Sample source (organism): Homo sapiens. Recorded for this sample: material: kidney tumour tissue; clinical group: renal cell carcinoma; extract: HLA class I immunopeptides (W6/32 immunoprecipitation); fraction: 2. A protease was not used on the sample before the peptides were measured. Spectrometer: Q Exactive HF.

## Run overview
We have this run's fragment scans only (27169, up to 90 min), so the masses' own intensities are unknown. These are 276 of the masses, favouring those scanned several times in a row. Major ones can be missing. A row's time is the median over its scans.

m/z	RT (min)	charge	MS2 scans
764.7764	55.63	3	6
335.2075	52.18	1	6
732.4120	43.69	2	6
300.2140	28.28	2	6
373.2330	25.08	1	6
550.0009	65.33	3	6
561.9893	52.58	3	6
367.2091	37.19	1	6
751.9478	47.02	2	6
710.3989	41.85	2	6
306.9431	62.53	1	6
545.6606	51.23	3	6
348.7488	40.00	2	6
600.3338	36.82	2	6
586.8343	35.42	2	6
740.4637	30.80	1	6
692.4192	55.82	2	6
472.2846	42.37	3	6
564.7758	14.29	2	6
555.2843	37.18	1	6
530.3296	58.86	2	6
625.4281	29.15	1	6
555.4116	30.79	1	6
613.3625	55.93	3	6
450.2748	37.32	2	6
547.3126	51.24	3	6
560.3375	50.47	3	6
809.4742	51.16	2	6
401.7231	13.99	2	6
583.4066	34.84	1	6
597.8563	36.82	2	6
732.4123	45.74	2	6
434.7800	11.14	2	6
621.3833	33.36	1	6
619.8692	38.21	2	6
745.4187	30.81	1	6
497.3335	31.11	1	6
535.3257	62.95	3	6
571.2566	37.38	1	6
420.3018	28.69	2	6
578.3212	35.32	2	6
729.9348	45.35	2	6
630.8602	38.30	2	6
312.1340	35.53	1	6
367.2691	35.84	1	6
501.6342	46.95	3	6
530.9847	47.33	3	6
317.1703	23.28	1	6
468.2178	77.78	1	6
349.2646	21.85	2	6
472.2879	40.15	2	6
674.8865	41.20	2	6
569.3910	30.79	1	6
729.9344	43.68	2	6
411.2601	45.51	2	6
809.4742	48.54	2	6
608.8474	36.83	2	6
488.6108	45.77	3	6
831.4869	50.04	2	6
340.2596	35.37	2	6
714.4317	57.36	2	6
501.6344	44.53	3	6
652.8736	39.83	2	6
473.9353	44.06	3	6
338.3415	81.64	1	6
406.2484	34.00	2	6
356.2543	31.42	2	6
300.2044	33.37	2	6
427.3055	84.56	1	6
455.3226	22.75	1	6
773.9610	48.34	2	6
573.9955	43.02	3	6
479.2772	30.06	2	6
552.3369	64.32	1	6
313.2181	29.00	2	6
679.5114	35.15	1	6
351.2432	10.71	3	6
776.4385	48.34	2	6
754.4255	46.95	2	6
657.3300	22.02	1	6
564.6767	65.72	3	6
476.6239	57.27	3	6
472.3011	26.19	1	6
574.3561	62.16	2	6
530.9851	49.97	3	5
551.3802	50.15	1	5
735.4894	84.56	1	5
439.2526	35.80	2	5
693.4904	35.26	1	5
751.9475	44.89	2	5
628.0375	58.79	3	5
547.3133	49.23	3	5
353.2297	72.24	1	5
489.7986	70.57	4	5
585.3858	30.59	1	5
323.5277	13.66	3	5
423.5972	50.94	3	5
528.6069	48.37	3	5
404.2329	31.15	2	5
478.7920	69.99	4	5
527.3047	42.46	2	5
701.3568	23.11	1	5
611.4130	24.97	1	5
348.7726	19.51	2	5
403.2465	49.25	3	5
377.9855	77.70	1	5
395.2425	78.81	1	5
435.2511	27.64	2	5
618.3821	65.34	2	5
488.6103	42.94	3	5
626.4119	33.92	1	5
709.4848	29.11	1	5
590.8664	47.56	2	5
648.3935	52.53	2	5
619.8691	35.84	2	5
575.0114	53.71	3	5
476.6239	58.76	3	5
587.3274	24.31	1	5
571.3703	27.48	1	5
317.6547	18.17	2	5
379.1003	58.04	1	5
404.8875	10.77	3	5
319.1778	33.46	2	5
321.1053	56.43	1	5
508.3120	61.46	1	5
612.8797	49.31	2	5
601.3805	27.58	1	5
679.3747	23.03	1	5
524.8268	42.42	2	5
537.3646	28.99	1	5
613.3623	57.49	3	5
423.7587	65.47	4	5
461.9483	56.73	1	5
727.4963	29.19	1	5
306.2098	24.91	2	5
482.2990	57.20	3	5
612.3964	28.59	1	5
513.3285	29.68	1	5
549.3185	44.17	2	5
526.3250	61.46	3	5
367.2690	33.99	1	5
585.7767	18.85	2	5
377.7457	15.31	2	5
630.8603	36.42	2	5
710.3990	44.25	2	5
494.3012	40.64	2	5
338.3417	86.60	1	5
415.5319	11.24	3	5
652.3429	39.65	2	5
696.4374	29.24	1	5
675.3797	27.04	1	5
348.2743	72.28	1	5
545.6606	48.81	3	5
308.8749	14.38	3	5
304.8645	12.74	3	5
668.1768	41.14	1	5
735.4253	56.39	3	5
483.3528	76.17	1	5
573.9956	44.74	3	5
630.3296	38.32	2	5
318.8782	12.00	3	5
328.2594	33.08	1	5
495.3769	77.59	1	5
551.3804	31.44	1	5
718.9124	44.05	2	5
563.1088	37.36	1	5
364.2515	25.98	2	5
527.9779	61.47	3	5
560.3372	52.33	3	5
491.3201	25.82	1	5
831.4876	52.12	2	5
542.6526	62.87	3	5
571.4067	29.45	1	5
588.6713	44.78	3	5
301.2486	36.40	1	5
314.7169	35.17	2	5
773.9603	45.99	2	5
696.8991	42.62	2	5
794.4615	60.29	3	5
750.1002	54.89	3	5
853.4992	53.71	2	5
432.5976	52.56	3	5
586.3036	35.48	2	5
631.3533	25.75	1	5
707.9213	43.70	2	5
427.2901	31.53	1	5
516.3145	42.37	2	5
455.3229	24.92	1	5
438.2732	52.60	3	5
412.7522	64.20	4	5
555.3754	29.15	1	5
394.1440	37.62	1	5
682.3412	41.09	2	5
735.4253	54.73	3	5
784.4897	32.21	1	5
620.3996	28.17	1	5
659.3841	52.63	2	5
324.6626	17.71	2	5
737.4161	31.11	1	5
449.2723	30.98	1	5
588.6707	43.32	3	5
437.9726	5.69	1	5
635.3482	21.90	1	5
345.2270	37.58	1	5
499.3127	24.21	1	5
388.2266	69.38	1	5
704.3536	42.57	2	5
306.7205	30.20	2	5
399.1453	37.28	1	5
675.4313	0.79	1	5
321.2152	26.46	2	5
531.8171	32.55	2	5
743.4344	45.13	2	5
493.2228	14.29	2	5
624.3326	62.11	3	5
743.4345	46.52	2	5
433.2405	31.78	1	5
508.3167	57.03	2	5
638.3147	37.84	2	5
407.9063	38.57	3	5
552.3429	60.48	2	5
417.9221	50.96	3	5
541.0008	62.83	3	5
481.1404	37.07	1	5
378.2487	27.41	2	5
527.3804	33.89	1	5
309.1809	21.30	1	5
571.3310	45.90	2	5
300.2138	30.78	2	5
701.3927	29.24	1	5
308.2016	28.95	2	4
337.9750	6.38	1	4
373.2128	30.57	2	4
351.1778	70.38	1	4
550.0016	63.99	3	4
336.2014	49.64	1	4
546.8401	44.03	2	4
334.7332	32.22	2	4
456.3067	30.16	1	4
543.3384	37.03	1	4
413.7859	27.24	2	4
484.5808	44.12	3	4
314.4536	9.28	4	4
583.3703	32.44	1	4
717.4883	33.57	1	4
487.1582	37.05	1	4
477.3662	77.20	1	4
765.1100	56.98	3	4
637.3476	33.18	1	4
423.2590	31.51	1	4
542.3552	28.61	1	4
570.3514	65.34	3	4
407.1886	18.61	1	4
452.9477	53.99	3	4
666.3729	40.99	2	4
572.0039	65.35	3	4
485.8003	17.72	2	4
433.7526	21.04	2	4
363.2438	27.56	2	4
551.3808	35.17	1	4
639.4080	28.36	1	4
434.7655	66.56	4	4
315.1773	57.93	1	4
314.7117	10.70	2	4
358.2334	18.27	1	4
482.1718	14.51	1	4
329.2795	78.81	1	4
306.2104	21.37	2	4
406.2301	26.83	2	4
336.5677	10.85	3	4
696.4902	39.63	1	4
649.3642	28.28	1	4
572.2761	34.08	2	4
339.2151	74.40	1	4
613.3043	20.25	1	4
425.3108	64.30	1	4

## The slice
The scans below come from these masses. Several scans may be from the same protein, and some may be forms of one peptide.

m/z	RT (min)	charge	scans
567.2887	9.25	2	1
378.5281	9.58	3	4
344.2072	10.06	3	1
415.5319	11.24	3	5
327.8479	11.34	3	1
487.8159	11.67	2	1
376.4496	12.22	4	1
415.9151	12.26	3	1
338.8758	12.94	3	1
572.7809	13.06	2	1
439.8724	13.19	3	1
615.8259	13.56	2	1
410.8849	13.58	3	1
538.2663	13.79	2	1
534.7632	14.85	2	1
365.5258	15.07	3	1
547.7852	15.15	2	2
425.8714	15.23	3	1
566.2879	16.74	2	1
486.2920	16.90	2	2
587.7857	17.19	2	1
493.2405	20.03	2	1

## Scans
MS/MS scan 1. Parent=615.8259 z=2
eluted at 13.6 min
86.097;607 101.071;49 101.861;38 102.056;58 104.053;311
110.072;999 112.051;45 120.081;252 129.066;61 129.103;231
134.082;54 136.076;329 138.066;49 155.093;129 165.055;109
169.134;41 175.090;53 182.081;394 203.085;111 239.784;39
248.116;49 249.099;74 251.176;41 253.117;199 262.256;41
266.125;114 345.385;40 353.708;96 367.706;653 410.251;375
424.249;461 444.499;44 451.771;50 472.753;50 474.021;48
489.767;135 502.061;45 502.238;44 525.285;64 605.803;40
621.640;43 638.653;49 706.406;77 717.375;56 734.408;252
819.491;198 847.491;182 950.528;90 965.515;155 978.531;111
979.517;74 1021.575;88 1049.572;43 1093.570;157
What it could be:
1. HQLRAQIMAY 99%
Protein: SWI/SNF-related matrix-associated actin-dependent regulator of chromatin subfamily A member 4 (SMARCA4, P51532)
Annotated peaks: 86.097 -> imm(L/I), 101.071 -> imm(Q), 104.053 -> imm(M), 110.072 -> imm(H), 136.076 -> imm(Y), 175.090 -> int(MA-28), 182.081 -> y1, 203.085 -> int(MA), 248.116 -> b2-18, 249.099 -> b2-17, 253.117 -> y2, 266.125 -> b2, 367.706 -> b6^2+, 424.249 -> b7^2+, 489.767 -> b8^2+, 525.285 -> b9^2+, 706.406 -> a6, 717.375 -> b6-17, 734.408 -> b6, 819.491 -> a7, 847.491 -> b7, 965.515 -> y8, 978.531 -> b8, 1021.575 -> a9, 1049.572 -> b9, 1093.570 -> y9

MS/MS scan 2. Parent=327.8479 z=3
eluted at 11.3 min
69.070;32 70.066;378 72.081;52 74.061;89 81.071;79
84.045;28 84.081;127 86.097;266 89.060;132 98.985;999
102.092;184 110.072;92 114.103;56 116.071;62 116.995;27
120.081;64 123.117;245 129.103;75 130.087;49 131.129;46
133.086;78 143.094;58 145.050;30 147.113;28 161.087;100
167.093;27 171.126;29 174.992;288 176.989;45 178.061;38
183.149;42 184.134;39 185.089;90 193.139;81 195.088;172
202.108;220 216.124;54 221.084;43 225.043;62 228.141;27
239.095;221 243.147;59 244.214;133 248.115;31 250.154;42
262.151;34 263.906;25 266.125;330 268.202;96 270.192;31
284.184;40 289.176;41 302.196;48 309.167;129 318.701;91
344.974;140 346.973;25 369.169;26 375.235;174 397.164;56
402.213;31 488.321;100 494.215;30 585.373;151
What it could be:
1. GHAMPIRSL 99%
Protein: Superkiller complex protein 8 (SKIC8, Q9GZS3)
Annotated peaks: 70.066 -> imm(P), 86.097 -> imm(L/I), 110.072 -> imm(H), 167.093 -> a2, 195.088 -> b2, 248.115 -> b3-18, 266.125 -> b3, 284.184 -> y5-18^2+, 369.169 -> a4, 375.235 -> y3, 397.164 -> b4, 488.321 -> y4, 494.215 -> b5, 585.373 -> y5

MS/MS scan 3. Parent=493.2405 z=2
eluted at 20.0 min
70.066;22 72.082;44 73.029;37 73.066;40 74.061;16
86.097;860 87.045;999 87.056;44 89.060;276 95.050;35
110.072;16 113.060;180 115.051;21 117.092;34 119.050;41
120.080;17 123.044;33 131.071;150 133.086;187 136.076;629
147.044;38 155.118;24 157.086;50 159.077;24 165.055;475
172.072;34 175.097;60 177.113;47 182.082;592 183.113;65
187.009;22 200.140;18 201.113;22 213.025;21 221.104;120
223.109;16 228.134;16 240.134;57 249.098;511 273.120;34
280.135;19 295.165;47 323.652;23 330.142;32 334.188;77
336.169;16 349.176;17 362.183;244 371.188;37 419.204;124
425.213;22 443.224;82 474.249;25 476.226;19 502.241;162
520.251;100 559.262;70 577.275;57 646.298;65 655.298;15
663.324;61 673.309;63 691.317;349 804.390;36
What it could be:
1. [Gln->pyro-Glu]-QHIGTGNLY 99%
Protein: Forkhead box protein J3 (FOXJ3, Q9UPW0)
Annotated peaks: 74.061 -> imm(T), 86.097 -> imm(L/I), 87.056 -> imm(N), 110.072 -> imm(H), 136.076 -> imm(Y), 159.077 -> int(GT), 172.072 -> int(GN), 182.082 -> y1, 200.140 -> int(NL-28), 221.104 -> a2, 228.134 -> int(NL), 249.098 -> b2, 273.120 -> int(TGN), 280.135 -> b6-18^2+, 295.165 -> y2, 330.142 -> int(GTGN), 334.188 -> a3, 362.183 -> b3, 419.204 -> b4, 502.241 -> b5-18, 520.251 -> b5, 559.262 -> b6-18, 577.275 -> b6, 663.324 -> a7, 673.309 -> b7-18, 691.317 -> b7

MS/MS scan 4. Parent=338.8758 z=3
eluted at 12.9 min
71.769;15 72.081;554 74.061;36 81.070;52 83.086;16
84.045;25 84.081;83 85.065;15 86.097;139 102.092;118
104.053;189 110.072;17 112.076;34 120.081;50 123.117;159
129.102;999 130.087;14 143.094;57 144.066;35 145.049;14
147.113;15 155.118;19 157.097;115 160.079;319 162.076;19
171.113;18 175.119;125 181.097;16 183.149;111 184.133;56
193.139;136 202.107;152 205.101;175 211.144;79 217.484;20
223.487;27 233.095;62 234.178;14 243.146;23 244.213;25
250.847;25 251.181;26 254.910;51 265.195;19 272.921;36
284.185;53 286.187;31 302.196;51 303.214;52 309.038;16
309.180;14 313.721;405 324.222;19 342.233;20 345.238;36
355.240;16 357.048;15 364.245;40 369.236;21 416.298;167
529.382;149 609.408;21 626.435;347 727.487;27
What it could be:
1. GVMTPLIKR 99%
Protein: Heat shock-related 70 kDa protein 2 (HSPA2, P54652)
Annotated peaks: 72.081 -> imm(V), 74.061 -> imm(T), 84.081 -> imm(K-17), 86.097 -> imm(L/I), 104.053 -> imm(M), 129.102 -> a2, 157.097 -> b2, 175.119 -> y1, 183.149 -> int(PL-28), 205.101 -> int(MT-28), 211.144 -> int(PL), 233.095 -> int(MT), 265.195 -> y4^2+, 286.187 -> y2-17, 303.214 -> y2, 313.721 -> y5^2+, 355.240 -> y6-18^2+, 364.245 -> y6^2+, 416.298 -> y3, 529.382 -> y4, 609.408 -> y5-17, 626.435 -> y5, 727.487 -> y6

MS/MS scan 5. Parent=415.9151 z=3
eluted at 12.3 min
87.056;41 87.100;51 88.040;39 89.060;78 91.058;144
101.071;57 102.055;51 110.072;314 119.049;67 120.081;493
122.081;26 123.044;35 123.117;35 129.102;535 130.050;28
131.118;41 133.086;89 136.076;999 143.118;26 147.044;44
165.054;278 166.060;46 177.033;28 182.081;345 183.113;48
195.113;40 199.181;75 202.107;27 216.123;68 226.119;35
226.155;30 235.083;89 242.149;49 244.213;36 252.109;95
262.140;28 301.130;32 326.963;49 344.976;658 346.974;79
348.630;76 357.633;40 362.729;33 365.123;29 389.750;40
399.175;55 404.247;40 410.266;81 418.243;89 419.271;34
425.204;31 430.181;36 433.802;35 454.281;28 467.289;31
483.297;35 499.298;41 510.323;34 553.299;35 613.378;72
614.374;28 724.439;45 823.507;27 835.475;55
What it could be:
1. IQRTPKIQVY 99%
Protein: Beta-2-microglobulin (B2M, P61769)
Annotated peaks: 101.071 -> imm(Q), 136.076 -> imm(Y), 182.081 -> y1, 242.149 -> b2, 362.729 -> b6^2+, 410.266 -> b7-18^2+, 419.271 -> b7^2+, 483.297 -> b8^2+, 499.298 -> b4, 724.439 -> b6

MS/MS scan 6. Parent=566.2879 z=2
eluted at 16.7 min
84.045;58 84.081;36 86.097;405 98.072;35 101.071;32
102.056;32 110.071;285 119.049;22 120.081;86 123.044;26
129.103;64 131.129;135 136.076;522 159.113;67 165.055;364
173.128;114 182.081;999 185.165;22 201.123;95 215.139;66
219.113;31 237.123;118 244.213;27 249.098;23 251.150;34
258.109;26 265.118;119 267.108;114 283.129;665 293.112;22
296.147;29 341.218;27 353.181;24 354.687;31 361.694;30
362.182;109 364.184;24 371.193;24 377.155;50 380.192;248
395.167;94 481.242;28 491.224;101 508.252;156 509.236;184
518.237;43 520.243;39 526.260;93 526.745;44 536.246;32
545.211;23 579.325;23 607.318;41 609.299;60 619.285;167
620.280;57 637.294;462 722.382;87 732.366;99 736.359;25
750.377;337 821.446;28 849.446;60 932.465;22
What it could be:
1. EIHEQLVTY 98%
Protein: Cadherin-5 (CDH5, P33151)
Annotated peaks: 84.045 -> imm(E-18), 86.097 -> imm(L/I), 101.071 -> imm(Q), 102.056 -> a1, 110.071 -> imm(H), 136.076 -> imm(Y), 173.128 -> int(VT-28), 182.081 -> y1, 201.123 -> int(VT), 215.139 -> a2, 249.098 -> int(HE-18), 251.150 -> int(IH), 258.109 -> int(EQ), 265.118 -> y2-18, 267.108 -> int(HE), 283.129 -> y2, 341.218 -> int(QLV), 353.181 -> int(EQL-18), 362.182 -> b3-18, 364.184 -> y3-18, 371.193 -> int(EQL), 377.155 -> int(HEQ-18), 380.192 -> b3, 395.167 -> int(HEQ), 481.242 -> a4, 491.224 -> b4-18, 508.252 -> int(IHEQ), 509.236 -> b4, 609.299 -> a5, 619.285 -> b5-18, 637.294 -> b5, 722.382 -> a6, 732.366 -> b6-18, 750.377 -> b6, 821.446 -> a7, 849.446 -> b7

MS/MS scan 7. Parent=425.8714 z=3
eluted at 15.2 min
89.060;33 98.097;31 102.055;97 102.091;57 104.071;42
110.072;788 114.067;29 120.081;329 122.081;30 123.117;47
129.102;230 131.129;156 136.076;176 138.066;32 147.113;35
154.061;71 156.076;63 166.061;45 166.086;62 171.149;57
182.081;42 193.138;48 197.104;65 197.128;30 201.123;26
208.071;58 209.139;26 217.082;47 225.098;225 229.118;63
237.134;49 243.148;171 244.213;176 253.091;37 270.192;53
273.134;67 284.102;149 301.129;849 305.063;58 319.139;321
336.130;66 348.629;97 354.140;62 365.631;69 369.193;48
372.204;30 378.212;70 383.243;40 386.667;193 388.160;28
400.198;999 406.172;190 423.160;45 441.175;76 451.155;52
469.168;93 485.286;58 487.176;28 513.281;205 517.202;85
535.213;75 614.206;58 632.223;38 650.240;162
What it could be:
1. YHVILDESHY 99%
Protein: General transcription factor IIH subunit 2-like protein (GTF2H2C, Q6P1K8) (or a close relative)
Annotated peaks: 102.055 -> imm(E), 110.072 -> imm(H), 136.076 -> imm(Y), 182.081 -> y1, 197.104 -> int(SH-28), 201.123 -> int(LD-28), 209.139 -> int(HV-28), 217.082 -> int(ES), 225.098 -> int(SH), 229.118 -> int(LD), 237.134 -> int(HV), 273.134 -> a2, 301.129 -> b2, 319.139 -> y2, 336.130 -> int(ESH-18), 354.140 -> int(ESH), 372.204 -> a3, 388.160 -> y3-18, 400.198 -> b3, 406.172 -> y3, 469.168 -> int(DESH), 485.286 -> a4, 513.281 -> b4, 517.202 -> y4-18, 535.213 -> y4, 650.240 -> y5

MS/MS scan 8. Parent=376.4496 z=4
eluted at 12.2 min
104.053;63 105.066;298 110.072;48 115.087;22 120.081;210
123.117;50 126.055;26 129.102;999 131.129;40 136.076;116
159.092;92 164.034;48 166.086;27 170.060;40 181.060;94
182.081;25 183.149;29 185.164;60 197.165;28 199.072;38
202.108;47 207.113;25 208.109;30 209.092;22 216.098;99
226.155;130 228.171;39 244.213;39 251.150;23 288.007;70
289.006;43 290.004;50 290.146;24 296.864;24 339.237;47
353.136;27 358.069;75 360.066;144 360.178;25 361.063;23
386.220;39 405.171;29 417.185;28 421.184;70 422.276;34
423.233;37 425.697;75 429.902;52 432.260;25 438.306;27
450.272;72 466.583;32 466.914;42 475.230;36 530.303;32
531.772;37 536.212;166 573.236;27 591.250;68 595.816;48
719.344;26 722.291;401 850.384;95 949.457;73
What it could be:
1. SQPKIVKWDRDM 99%
Protein: Beta-2-microglobulin (B2M, P61769)
Annotated peaks: 104.053 -> imm(M), 159.092 -> imm(W), 199.072 -> b2-17, 216.098 -> b2, 339.237 -> int(PKI), 353.136 -> y5-17^2+, 417.185 -> y6-17^2+, 421.184 -> y3, 423.233 -> b4-18, 425.697 -> y6^2+, 429.902 -> y10^3+, 438.306 -> int(PKIV), 475.230 -> y7^2+, 531.772 -> y8^2+, 536.212 -> y4, 595.816 -> y9^2+, 722.291 -> y5, 850.384 -> y6, 949.457 -> y7

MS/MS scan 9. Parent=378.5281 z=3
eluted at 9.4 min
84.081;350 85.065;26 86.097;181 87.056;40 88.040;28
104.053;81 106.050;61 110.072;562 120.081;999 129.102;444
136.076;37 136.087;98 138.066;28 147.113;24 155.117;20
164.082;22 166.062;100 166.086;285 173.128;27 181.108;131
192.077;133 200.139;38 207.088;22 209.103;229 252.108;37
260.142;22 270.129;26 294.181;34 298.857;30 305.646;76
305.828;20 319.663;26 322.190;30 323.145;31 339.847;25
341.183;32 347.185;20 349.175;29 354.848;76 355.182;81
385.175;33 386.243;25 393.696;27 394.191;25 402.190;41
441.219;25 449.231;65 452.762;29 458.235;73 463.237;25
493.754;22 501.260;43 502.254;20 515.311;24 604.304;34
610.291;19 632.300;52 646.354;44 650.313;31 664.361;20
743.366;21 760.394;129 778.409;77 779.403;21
What it could be:
1. AHNMRVMKF 99%
Protein: Elongation factor 2 (EEF2, P13639)
Annotated peaks: 84.081 -> imm(K-17), 87.056 -> imm(N), 104.053 -> imm(M), 110.072 -> imm(H), 120.081 -> imm(F), 166.086 -> y1, 181.108 -> a2, 209.103 -> b2, 252.108 -> int(HN), 260.142 -> int(MK), 294.181 -> y2, 305.646 -> b5^2+, 323.145 -> b3, 354.848 -> y8^3+, 355.182 -> b6^2+, 402.190 -> int(NMR), 463.237 -> y7^2+, 501.260 -> int(NMRV), 515.311 -> int(RVMK), 610.291 -> b5

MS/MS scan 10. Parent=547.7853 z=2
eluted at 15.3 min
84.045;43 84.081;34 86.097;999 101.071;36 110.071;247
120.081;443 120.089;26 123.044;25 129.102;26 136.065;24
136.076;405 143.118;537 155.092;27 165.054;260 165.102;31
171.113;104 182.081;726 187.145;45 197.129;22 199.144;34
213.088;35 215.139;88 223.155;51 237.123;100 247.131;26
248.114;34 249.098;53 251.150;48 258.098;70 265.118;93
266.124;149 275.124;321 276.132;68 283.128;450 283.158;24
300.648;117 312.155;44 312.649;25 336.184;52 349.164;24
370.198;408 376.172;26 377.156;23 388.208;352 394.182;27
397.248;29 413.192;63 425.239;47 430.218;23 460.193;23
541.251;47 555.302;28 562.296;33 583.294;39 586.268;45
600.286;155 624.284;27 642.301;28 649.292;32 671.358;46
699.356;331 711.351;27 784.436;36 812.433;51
What it could be:
1. HHIPDVITY 99%
Protein: Squalene synthase (FDFT1, P37268)
Annotated peaks: 86.097 -> imm(L/I), 110.071 -> imm(H), 136.076 -> imm(Y), 182.081 -> y1, 187.145 -> int(IT-28), 197.129 -> int(IT-18), 213.088 -> int(PD), 215.139 -> int(IT), 223.155 -> int(HI-28), 247.131 -> a2, 251.150 -> int(HI), 265.118 -> y2-18, 275.124 -> b2, 283.128 -> y2, 300.648 -> b5^2+, 312.155 -> int(PDV), 370.198 -> b3-18, 388.208 -> b3, 425.239 -> int(IPDV), 600.286 -> b5, 671.358 -> a6, 699.356 -> b6, 812.433 -> b7

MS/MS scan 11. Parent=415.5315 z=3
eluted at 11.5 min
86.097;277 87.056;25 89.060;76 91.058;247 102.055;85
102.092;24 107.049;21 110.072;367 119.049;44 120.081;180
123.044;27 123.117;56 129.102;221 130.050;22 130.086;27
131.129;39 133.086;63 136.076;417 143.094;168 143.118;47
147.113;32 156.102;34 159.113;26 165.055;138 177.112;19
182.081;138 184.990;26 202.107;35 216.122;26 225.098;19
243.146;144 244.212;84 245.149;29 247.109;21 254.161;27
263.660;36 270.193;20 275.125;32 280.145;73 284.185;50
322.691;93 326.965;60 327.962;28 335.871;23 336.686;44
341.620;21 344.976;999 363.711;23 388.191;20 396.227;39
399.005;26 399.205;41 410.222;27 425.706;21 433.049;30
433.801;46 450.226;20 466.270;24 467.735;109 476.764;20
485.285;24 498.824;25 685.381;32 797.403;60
What it could be:
1. HHRQIFDEY 99%
Protein: MOB-like protein phocein (MOB4, Q9Y3A3)
Annotated peaks: 86.097 -> imm(L/I), 102.055 -> imm(E), 110.072 -> imm(H), 120.081 -> imm(F), 136.076 -> imm(Y), 182.081 -> y1, 275.125 -> b2, 280.145 -> b4^2+, 336.686 -> b5^2+, 410.222 -> b6^2+, 467.735 -> b7^2+

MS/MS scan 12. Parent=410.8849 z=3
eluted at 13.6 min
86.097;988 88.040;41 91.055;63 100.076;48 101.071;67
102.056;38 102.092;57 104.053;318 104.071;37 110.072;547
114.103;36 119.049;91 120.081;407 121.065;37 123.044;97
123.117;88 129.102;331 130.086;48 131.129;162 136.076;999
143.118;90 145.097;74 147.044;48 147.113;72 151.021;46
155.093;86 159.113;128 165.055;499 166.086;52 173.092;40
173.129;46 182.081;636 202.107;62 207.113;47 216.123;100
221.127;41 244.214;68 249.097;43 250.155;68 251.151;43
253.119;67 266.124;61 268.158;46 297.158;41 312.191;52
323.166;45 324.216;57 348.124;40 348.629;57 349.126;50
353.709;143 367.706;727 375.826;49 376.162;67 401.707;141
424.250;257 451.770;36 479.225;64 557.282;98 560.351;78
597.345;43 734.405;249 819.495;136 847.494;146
Same neutral mass as scan 1, in a different charge state and at about the same time. The peaks in common include that scan's b2, b6, b6^2+, b7, b7^2+, y1 and y2.
What it could be:
1. HQLRAQIMAY 99%
Protein: SWI/SNF-related matrix-associated actin-dependent regulator of chromatin subfamily A member 4 (SMARCA4, P51532)
Annotated peaks: 86.097 -> imm(L/I), 101.071 -> imm(Q), 104.053 -> imm(M), 110.072 -> imm(H), 136.076 -> imm(Y), 182.081 -> y1, 249.097 -> b2-17, 253.119 -> y2, 266.124 -> b2, 268.158 -> b4^2+, 367.706 -> b6^2+, 424.250 -> b7^2+, 734.405 -> b6, 819.495 -> a7, 847.494 -> b7

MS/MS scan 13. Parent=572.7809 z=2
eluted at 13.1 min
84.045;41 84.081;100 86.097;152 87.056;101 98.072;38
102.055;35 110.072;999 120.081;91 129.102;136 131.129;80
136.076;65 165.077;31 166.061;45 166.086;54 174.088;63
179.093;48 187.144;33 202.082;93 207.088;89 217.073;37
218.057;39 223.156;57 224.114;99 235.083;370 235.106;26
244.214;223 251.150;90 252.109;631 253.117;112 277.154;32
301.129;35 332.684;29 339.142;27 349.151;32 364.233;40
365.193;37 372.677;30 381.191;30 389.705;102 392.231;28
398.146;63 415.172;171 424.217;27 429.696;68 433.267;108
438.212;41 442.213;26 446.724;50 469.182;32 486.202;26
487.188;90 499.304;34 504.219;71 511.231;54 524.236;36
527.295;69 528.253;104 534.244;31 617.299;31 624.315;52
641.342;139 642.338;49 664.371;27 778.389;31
What it could be:
1. NHYILHNSF 99%
Protein: Protein mono-ADP-ribosyltransferase TIPARP (TIPARP, Q7Z3E1)
Annotated peaks: 86.097 -> imm(L/I), 87.056 -> a1, 110.072 -> imm(H), 120.081 -> imm(F), 136.076 -> imm(Y), 166.086 -> y1, 174.088 -> int(NS-28), 202.082 -> int(NS), 223.156 -> int(LH-28), 224.114 -> a2, 235.083 -> b2-17, 235.106 -> y2-18, 251.150 -> int(LH), 252.109 -> b2, 253.117 -> y2, 277.154 -> int(YI), 301.129 -> int(HY), 339.142 -> int(HNS), 349.151 -> y3-18, 364.233 -> int(ILH), 365.193 -> int(LHN), 381.191 -> b6-17^2+, 389.705 -> b6^2+, 398.146 -> b3-17, 415.172 -> b3, 438.212 -> b7-17^2+, 446.724 -> b7^2+, 486.202 -> y4-18, 487.188 -> y4-17, 504.219 -> y4, 511.231 -> b4-17, 527.295 -> int(HYIL), 528.253 -> b4, 617.299 -> y5, 624.315 -> b5-17, 641.342 -> b5, 778.389 -> b6

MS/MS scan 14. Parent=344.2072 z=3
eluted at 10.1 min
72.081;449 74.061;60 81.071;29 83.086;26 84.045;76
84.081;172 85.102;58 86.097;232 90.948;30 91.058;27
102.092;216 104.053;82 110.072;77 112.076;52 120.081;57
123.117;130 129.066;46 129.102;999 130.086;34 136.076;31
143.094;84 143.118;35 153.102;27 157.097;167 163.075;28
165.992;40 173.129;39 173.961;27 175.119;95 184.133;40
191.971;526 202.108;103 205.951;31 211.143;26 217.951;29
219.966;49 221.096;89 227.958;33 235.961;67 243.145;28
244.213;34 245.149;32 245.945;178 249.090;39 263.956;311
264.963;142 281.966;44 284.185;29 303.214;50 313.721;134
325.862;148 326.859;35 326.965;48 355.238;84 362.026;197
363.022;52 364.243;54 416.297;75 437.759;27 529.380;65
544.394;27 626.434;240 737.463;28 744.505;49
Compared with scan 4, the neutral mass is about 15.99 Da heavier. Shared peaks include that scan's b2, y1, y2, y3, y4, y5, y5^2+ and y6^2+.
What it could be:
1. GVM[Oxidation]TPLIKR 99%
Protein: Heat shock-related 70 kDa protein 2 (HSPA2, P54652)
Annotated peaks: 72.081 -> imm(V), 74.061 -> imm(T), 84.081 -> imm(K-17), 86.097 -> imm(L/I), 104.053 -> imm(M), 129.102 -> a2, 157.097 -> b2, 175.119 -> y1, 211.143 -> int(PL), 221.096 -> int(M[Oxidation]T-28), 249.090 -> int(M[Oxidation]T), 303.214 -> y2, 313.721 -> y5^2+, 355.238 -> y6-18^2+, 364.243 -> y6^2+, 416.297 -> y3, 437.759 -> y7^2+, 529.380 -> y4, 626.434 -> y5

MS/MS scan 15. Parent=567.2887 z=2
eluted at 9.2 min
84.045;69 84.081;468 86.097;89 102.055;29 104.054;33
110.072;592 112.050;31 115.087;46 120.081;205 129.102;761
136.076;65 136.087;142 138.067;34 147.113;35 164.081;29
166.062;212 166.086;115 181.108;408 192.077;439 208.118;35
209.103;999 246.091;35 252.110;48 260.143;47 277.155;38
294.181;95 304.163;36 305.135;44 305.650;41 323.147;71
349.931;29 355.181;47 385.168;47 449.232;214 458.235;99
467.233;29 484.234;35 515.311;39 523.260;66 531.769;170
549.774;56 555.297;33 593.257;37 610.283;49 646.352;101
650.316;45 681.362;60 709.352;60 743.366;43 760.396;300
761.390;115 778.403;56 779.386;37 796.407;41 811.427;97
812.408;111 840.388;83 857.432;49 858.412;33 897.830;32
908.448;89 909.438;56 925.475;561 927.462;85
Same neutral mass as scan 9, at another charge and at about the same time. The peaks in common include that scan's b2, b3, b5, b5^2+, b6^2+, y1 and y2.
What it could be:
1. AHNMRVMKF 99%
Protein: Elongation factor 2 (EEF2, P13639)
Annotated peaks: 84.081 -> imm(K-17), 104.054 -> imm(M), 110.072 -> imm(H), 120.081 -> imm(F), 166.086 -> y1, 181.108 -> a2, 209.103 -> b2, 246.091 -> int(NM), 252.110 -> int(HN), 260.143 -> int(MK), 277.155 -> y2-17, 294.181 -> y2, 305.135 -> b3-18, 305.650 -> b5^2+, 323.147 -> b3, 355.181 -> b6^2+, 515.311 -> int(RVMK), 523.260 -> y8-17^2+, 531.769 -> y8^2+, 593.257 -> b5-17, 610.283 -> b5, 681.362 -> a6, 709.352 -> b6, 811.427 -> y6, 840.388 -> b7, 908.448 -> y7-17, 925.475 -> y7

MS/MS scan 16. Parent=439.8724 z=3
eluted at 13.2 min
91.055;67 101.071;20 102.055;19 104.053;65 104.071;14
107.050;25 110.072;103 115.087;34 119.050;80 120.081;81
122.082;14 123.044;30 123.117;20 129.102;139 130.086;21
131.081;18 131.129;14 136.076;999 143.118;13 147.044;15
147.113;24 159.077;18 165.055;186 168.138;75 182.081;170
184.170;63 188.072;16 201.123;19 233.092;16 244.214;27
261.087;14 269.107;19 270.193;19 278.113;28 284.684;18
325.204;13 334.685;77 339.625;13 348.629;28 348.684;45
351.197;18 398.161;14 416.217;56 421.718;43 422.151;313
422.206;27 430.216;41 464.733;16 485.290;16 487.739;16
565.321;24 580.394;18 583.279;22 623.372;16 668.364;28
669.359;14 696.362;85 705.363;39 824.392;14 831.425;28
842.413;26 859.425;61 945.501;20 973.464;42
What it could be:
1. MHRTGLYNYY 99%
Protein: Serpin H1 (SERPINH1, P50454)
Annotated peaks: 104.053 -> imm(M), 110.072 -> imm(H), 131.081 -> int(TG-28), 136.076 -> imm(Y), 159.077 -> int(TG), 182.081 -> y1, 269.107 -> b2, 278.113 -> int(YN), 348.684 -> b6^2+, 430.216 -> b7^2+, 583.279 -> b5, 668.364 -> a6, 696.362 -> b6, 831.425 -> a7, 859.425 -> b7, 973.464 -> b8

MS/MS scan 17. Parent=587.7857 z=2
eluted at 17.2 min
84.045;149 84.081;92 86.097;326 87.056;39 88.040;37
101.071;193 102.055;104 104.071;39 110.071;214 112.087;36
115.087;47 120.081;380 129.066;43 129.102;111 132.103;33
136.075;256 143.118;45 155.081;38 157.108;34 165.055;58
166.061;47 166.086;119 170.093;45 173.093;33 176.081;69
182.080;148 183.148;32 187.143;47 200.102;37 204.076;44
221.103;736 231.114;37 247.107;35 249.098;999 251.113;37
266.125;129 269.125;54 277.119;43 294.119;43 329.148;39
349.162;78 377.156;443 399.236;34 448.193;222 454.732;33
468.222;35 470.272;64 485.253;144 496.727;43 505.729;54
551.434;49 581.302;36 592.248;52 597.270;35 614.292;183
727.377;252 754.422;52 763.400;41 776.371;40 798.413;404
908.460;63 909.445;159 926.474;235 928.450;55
What it could be:
1. [Gln->pyro-Glu]-QHQAIERFY 99%
Protein: Interleukin-32 (IL32, P24001)
Annotated peaks: 84.045 -> a1, 86.097 -> imm(L/I), 101.071 -> imm(Q), 102.055 -> imm(E), 110.071 -> imm(H), 112.087 -> imm(R-17), 120.081 -> imm(F), 136.075 -> imm(Y), 182.080 -> y1, 200.102 -> int(QA), 221.103 -> a2, 249.098 -> b2, 266.125 -> int(HQ), 329.148 -> y2, 349.162 -> a3, 377.156 -> b3, 399.236 -> int(IER), 448.193 -> b4, 454.732 -> y7-18^2+, 468.222 -> y3-17, 470.272 -> int(AIER), 485.253 -> y3, 597.270 -> y4-17, 614.292 -> y4, 727.377 -> y5, 798.413 -> y6, 908.460 -> y7-18, 909.445 -> y7-17, 926.474 -> y7

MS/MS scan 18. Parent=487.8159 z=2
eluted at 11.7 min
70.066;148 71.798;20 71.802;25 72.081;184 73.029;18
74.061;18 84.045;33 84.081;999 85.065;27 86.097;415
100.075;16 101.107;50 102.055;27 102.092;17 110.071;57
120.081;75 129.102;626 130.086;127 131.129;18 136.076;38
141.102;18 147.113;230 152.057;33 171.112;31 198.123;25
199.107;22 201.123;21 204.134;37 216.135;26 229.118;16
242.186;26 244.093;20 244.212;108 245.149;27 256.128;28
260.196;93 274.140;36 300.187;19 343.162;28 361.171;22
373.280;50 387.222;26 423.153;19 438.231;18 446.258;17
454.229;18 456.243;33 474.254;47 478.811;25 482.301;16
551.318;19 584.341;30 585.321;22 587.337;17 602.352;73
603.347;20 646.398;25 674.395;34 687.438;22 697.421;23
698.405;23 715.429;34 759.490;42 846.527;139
What it could be:
1. VLSSSKLIK 60%
2. ATTLSKLKL 35%
Protein: Translation factor GUF1, mitochondrial (GUF1, Q8N442), if the peptide is right
Annotated peaks (best match): 72.081 -> imm(V), 84.081 -> imm(K-17), 86.097 -> imm(L/I), 101.107 -> imm(K), 129.102 -> y1-18, 130.086 -> y1-17, 147.113 -> y1, 242.186 -> y2-18, 260.196 -> y2, 300.187 -> b3, 373.280 -> y3, 387.222 -> b4, 446.258 -> a5, 456.243 -> b5-18, 474.254 -> b5, 478.811 -> p-18^2+, 584.341 -> b6-18, 585.321 -> b6-17, 602.352 -> b6, 687.438 -> a7, 697.421 -> b7-18, 698.405 -> b7-17, 715.429 -> b7

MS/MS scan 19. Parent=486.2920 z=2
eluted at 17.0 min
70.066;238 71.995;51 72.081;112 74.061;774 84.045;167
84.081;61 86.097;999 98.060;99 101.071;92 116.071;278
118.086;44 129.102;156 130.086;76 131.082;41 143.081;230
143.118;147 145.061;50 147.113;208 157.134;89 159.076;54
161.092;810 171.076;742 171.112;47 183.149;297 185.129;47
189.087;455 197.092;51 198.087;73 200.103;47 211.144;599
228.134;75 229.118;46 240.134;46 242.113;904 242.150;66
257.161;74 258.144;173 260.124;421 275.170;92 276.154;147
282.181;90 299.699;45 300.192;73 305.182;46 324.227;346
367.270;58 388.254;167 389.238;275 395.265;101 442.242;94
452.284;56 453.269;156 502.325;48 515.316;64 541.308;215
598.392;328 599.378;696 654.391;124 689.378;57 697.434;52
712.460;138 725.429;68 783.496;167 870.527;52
What it could be:
1. TSAIPLLEK 70%
Annotated peaks: 70.066 -> imm(P), 74.061 -> a1, 84.045 -> imm(E-18), 84.081 -> imm(K-17), 86.097 -> imm(L/I), 129.102 -> y1-18, 130.086 -> y1-17, 131.082 -> int(SA-28), 147.113 -> y1, 157.134 -> int(AI-28), 159.076 -> int(SA), 161.092 -> a2, 171.076 -> b2-18, 183.149 -> int(IP-28), 185.129 -> int(AI), 189.087 -> b2, 211.144 -> int(IP), 242.113 -> b3-18, 258.144 -> y2-18, 260.124 -> b3, 276.154 -> y2, 282.181 -> int(AIP), 300.192 -> y5^2+, 324.227 -> int(IPL), 389.238 -> y3, 395.265 -> int(AIPL), 453.269 -> int(PLLE), 502.325 -> y4, 599.378 -> y5, 712.460 -> y6, 783.496 -> y7, 870.527 -> y8

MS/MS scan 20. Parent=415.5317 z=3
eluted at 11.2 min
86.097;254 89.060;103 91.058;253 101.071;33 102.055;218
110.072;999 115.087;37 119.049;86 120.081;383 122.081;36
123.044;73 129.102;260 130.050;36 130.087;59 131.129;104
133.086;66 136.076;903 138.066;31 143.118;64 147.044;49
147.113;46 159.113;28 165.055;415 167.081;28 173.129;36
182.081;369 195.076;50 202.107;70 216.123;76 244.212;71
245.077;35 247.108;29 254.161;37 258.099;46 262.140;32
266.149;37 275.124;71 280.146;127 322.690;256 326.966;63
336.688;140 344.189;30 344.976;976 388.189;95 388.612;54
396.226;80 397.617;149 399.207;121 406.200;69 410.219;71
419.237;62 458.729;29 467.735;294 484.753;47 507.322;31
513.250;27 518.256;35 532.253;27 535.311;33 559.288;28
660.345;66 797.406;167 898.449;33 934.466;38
Same precursor as scan 11 and at about the same time. Recurring here: that scan's b2, b4^2+, b5^2+, b6^2+, b7^2+ and y1.
What it could be:
1. HHRQIFDEY 99%
Protein: MOB-like protein phocein (MOB4, Q9Y3A3)
Annotated peaks: 86.097 -> imm(L/I), 101.071 -> imm(Q), 102.055 -> imm(E), 110.072 -> imm(H), 120.081 -> imm(F), 136.076 -> imm(Y), 138.066 -> b2^2+, 182.081 -> y1, 245.077 -> int(DE), 275.124 -> b2, 280.146 -> b4^2+, 336.688 -> b5^2+, 410.219 -> b6^2+, 458.729 -> b7-18^2+, 467.735 -> b7^2+, 532.253 -> b8^2+, 535.311 -> int(HRQI), 559.288 -> b4, 934.466 -> b7

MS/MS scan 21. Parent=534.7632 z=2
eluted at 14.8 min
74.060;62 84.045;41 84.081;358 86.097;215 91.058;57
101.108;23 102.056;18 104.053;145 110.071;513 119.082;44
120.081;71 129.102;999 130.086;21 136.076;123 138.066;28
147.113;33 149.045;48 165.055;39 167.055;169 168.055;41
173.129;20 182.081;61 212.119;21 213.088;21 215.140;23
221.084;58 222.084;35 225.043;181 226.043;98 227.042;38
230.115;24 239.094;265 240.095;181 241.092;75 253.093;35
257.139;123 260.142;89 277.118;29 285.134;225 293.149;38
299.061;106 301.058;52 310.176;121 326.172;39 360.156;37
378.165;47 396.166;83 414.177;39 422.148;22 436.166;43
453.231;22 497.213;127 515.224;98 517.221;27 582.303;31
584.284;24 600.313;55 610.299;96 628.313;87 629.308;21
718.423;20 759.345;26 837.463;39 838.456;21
What it could be:
1. HFETIMKY 99%
Protein: Bifunctional glutamate/proline--tRNA ligase (EPRS1, P07814)
Annotated peaks: 74.060 -> imm(T), 84.045 -> imm(E-18), 84.081 -> imm(K-17), 86.097 -> imm(L/I), 101.108 -> imm(K), 102.056 -> imm(E), 104.053 -> imm(M), 110.071 -> imm(H), 120.081 -> imm(F), 136.076 -> imm(Y), 182.081 -> y1, 257.139 -> a2, 285.134 -> b2, 293.149 -> y2-17, 310.176 -> y2, 360.156 -> int(FET-18), 378.165 -> int(FET), 396.166 -> b3-18, 414.177 -> b3, 497.213 -> b4-18, 515.224 -> b4, 600.313 -> a5, 610.299 -> b5-18, 628.313 -> b5, 759.345 -> b6

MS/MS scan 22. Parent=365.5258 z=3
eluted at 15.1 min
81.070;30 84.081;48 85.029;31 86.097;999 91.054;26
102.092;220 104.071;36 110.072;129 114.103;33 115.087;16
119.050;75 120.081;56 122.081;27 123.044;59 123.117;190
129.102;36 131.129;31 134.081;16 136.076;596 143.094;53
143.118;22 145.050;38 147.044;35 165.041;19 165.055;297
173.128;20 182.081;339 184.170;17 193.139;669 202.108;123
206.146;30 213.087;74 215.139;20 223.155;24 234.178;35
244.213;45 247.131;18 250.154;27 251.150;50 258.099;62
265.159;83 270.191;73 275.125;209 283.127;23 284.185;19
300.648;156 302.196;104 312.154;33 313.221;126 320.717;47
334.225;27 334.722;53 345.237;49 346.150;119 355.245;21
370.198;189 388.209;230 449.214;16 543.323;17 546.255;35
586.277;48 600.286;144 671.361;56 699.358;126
Same neutral mass as scan 10, at another charge and at about the same time. The peaks in common include scan 10's b2, b3, b5, b5^2+, b6, y1 and y2.
What it could be:
1. HHIPDVITY 99%
Protein: Squalene synthase (FDFT1, P37268)
Annotated peaks: 86.097 -> imm(L/I), 110.072 -> imm(H), 136.076 -> imm(Y), 182.081 -> y1, 213.087 -> int(PD), 215.139 -> int(IT), 223.155 -> int(HI-28), 247.131 -> a2, 251.150 -> int(HI), 275.125 -> b2, 283.127 -> y2, 300.648 -> b5^2+, 312.154 -> int(PDV), 370.198 -> b3-18, 388.209 -> b3, 600.286 -> b5, 671.361 -> a6, 699.358 -> b6

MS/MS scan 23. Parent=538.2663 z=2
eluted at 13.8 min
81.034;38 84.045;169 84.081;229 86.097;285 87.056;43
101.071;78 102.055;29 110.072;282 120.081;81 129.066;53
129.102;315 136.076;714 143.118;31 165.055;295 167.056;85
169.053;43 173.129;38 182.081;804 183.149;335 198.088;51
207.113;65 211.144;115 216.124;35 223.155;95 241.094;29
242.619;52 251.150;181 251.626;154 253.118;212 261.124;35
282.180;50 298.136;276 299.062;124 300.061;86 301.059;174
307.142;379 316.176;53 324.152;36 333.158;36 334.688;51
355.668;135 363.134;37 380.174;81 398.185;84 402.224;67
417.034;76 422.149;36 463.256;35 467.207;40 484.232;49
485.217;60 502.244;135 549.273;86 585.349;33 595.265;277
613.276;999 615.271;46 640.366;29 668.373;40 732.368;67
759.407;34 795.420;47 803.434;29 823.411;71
What it could be:
1. HLM[Oxidation]SQPLAY 99%
Protein: Betaine--homocysteine S-methyltransferase 1 (BHMT, Q93088)
Annotated peaks: 84.045 -> imm(Q-17), 86.097 -> imm(L/I), 101.071 -> imm(Q), 110.072 -> imm(H), 136.076 -> imm(Y), 182.081 -> y1, 183.149 -> int(PL-28), 211.144 -> int(PL), 223.155 -> a2, 251.150 -> b2, 253.118 -> y2, 282.180 -> int(PLA), 298.136 -> b5-18^2+, 307.142 -> b5^2+, 355.668 -> b6^2+, 363.134 -> int(M[Oxidation]SQ), 380.174 -> b3-18, 398.185 -> b3, 463.256 -> y4, 467.207 -> b4-18, 485.217 -> b4, 595.265 -> b5-18, 613.276 -> b5, 795.420 -> a7, 823.411 -> b7

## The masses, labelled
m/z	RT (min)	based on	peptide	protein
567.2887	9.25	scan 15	AHNMRVMKF	EEF2
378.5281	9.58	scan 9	AHNMRVMKF	EEF2
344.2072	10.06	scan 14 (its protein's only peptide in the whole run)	GVM[Oxidation]TPLIKR	HSPA2 (rests on one peptide)
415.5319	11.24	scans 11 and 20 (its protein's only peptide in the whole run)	HHRQIFDEY	MOB4 (rests on one peptide)
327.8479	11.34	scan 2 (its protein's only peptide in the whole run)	GHAMPIRSL	SKIC8 (rests on one peptide)
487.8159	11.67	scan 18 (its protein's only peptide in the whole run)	VLSSSKLIK (uncertain)	GUF1, if the peptide is right (rests on one peptide)
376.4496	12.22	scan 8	SQPKIVKWDRDM	B2M
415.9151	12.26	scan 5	IQRTPKIQVY	B2M
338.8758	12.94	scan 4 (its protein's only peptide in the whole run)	GVMTPLIKR	HSPA2 (rests on one peptide)
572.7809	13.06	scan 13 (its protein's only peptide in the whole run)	NHYILHNSF	TIPARP (rests on one peptide)
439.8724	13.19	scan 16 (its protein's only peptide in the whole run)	MHRTGLYNYY	SERPINH1 (rests on one peptide)
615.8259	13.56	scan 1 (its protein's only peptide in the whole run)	HQLRAQIMAY	SMARCA4 (rests on one peptide)
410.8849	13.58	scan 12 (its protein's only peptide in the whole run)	HQLRAQIMAY	SMARCA4 (rests on one peptide)
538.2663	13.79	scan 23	HLM[Oxidation]SQPLAY	BHMT
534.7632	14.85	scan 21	HFETIMKY	EPRS1
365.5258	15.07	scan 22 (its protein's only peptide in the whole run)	HHIPDVITY	FDFT1 (rests on one peptide)
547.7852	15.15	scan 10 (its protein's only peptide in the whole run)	HHIPDVITY	FDFT1 (rests on one peptide)
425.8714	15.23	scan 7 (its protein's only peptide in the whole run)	YHVILDESHY	GTF2H2C (or a close relative) (rests on one peptide)
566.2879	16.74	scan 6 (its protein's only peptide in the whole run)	EIHEQLVTY	CDH5 (rests on one peptide)
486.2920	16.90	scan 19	TSAIPLLEK (uncertain)	-
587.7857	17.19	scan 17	[Gln->pyro-Glu]-QHQAIERFY	IL32
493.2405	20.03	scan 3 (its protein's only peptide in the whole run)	[Gln->pyro-Glu]-QHIGTGNLY	FOXJ3 (rests on one peptide)

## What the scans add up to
- Scans 5 and 8: 2 peptides of Beta-2-microglobulin (B2M, P61769). These scans cover residues 21-30 and 108-119 of its 119 residues.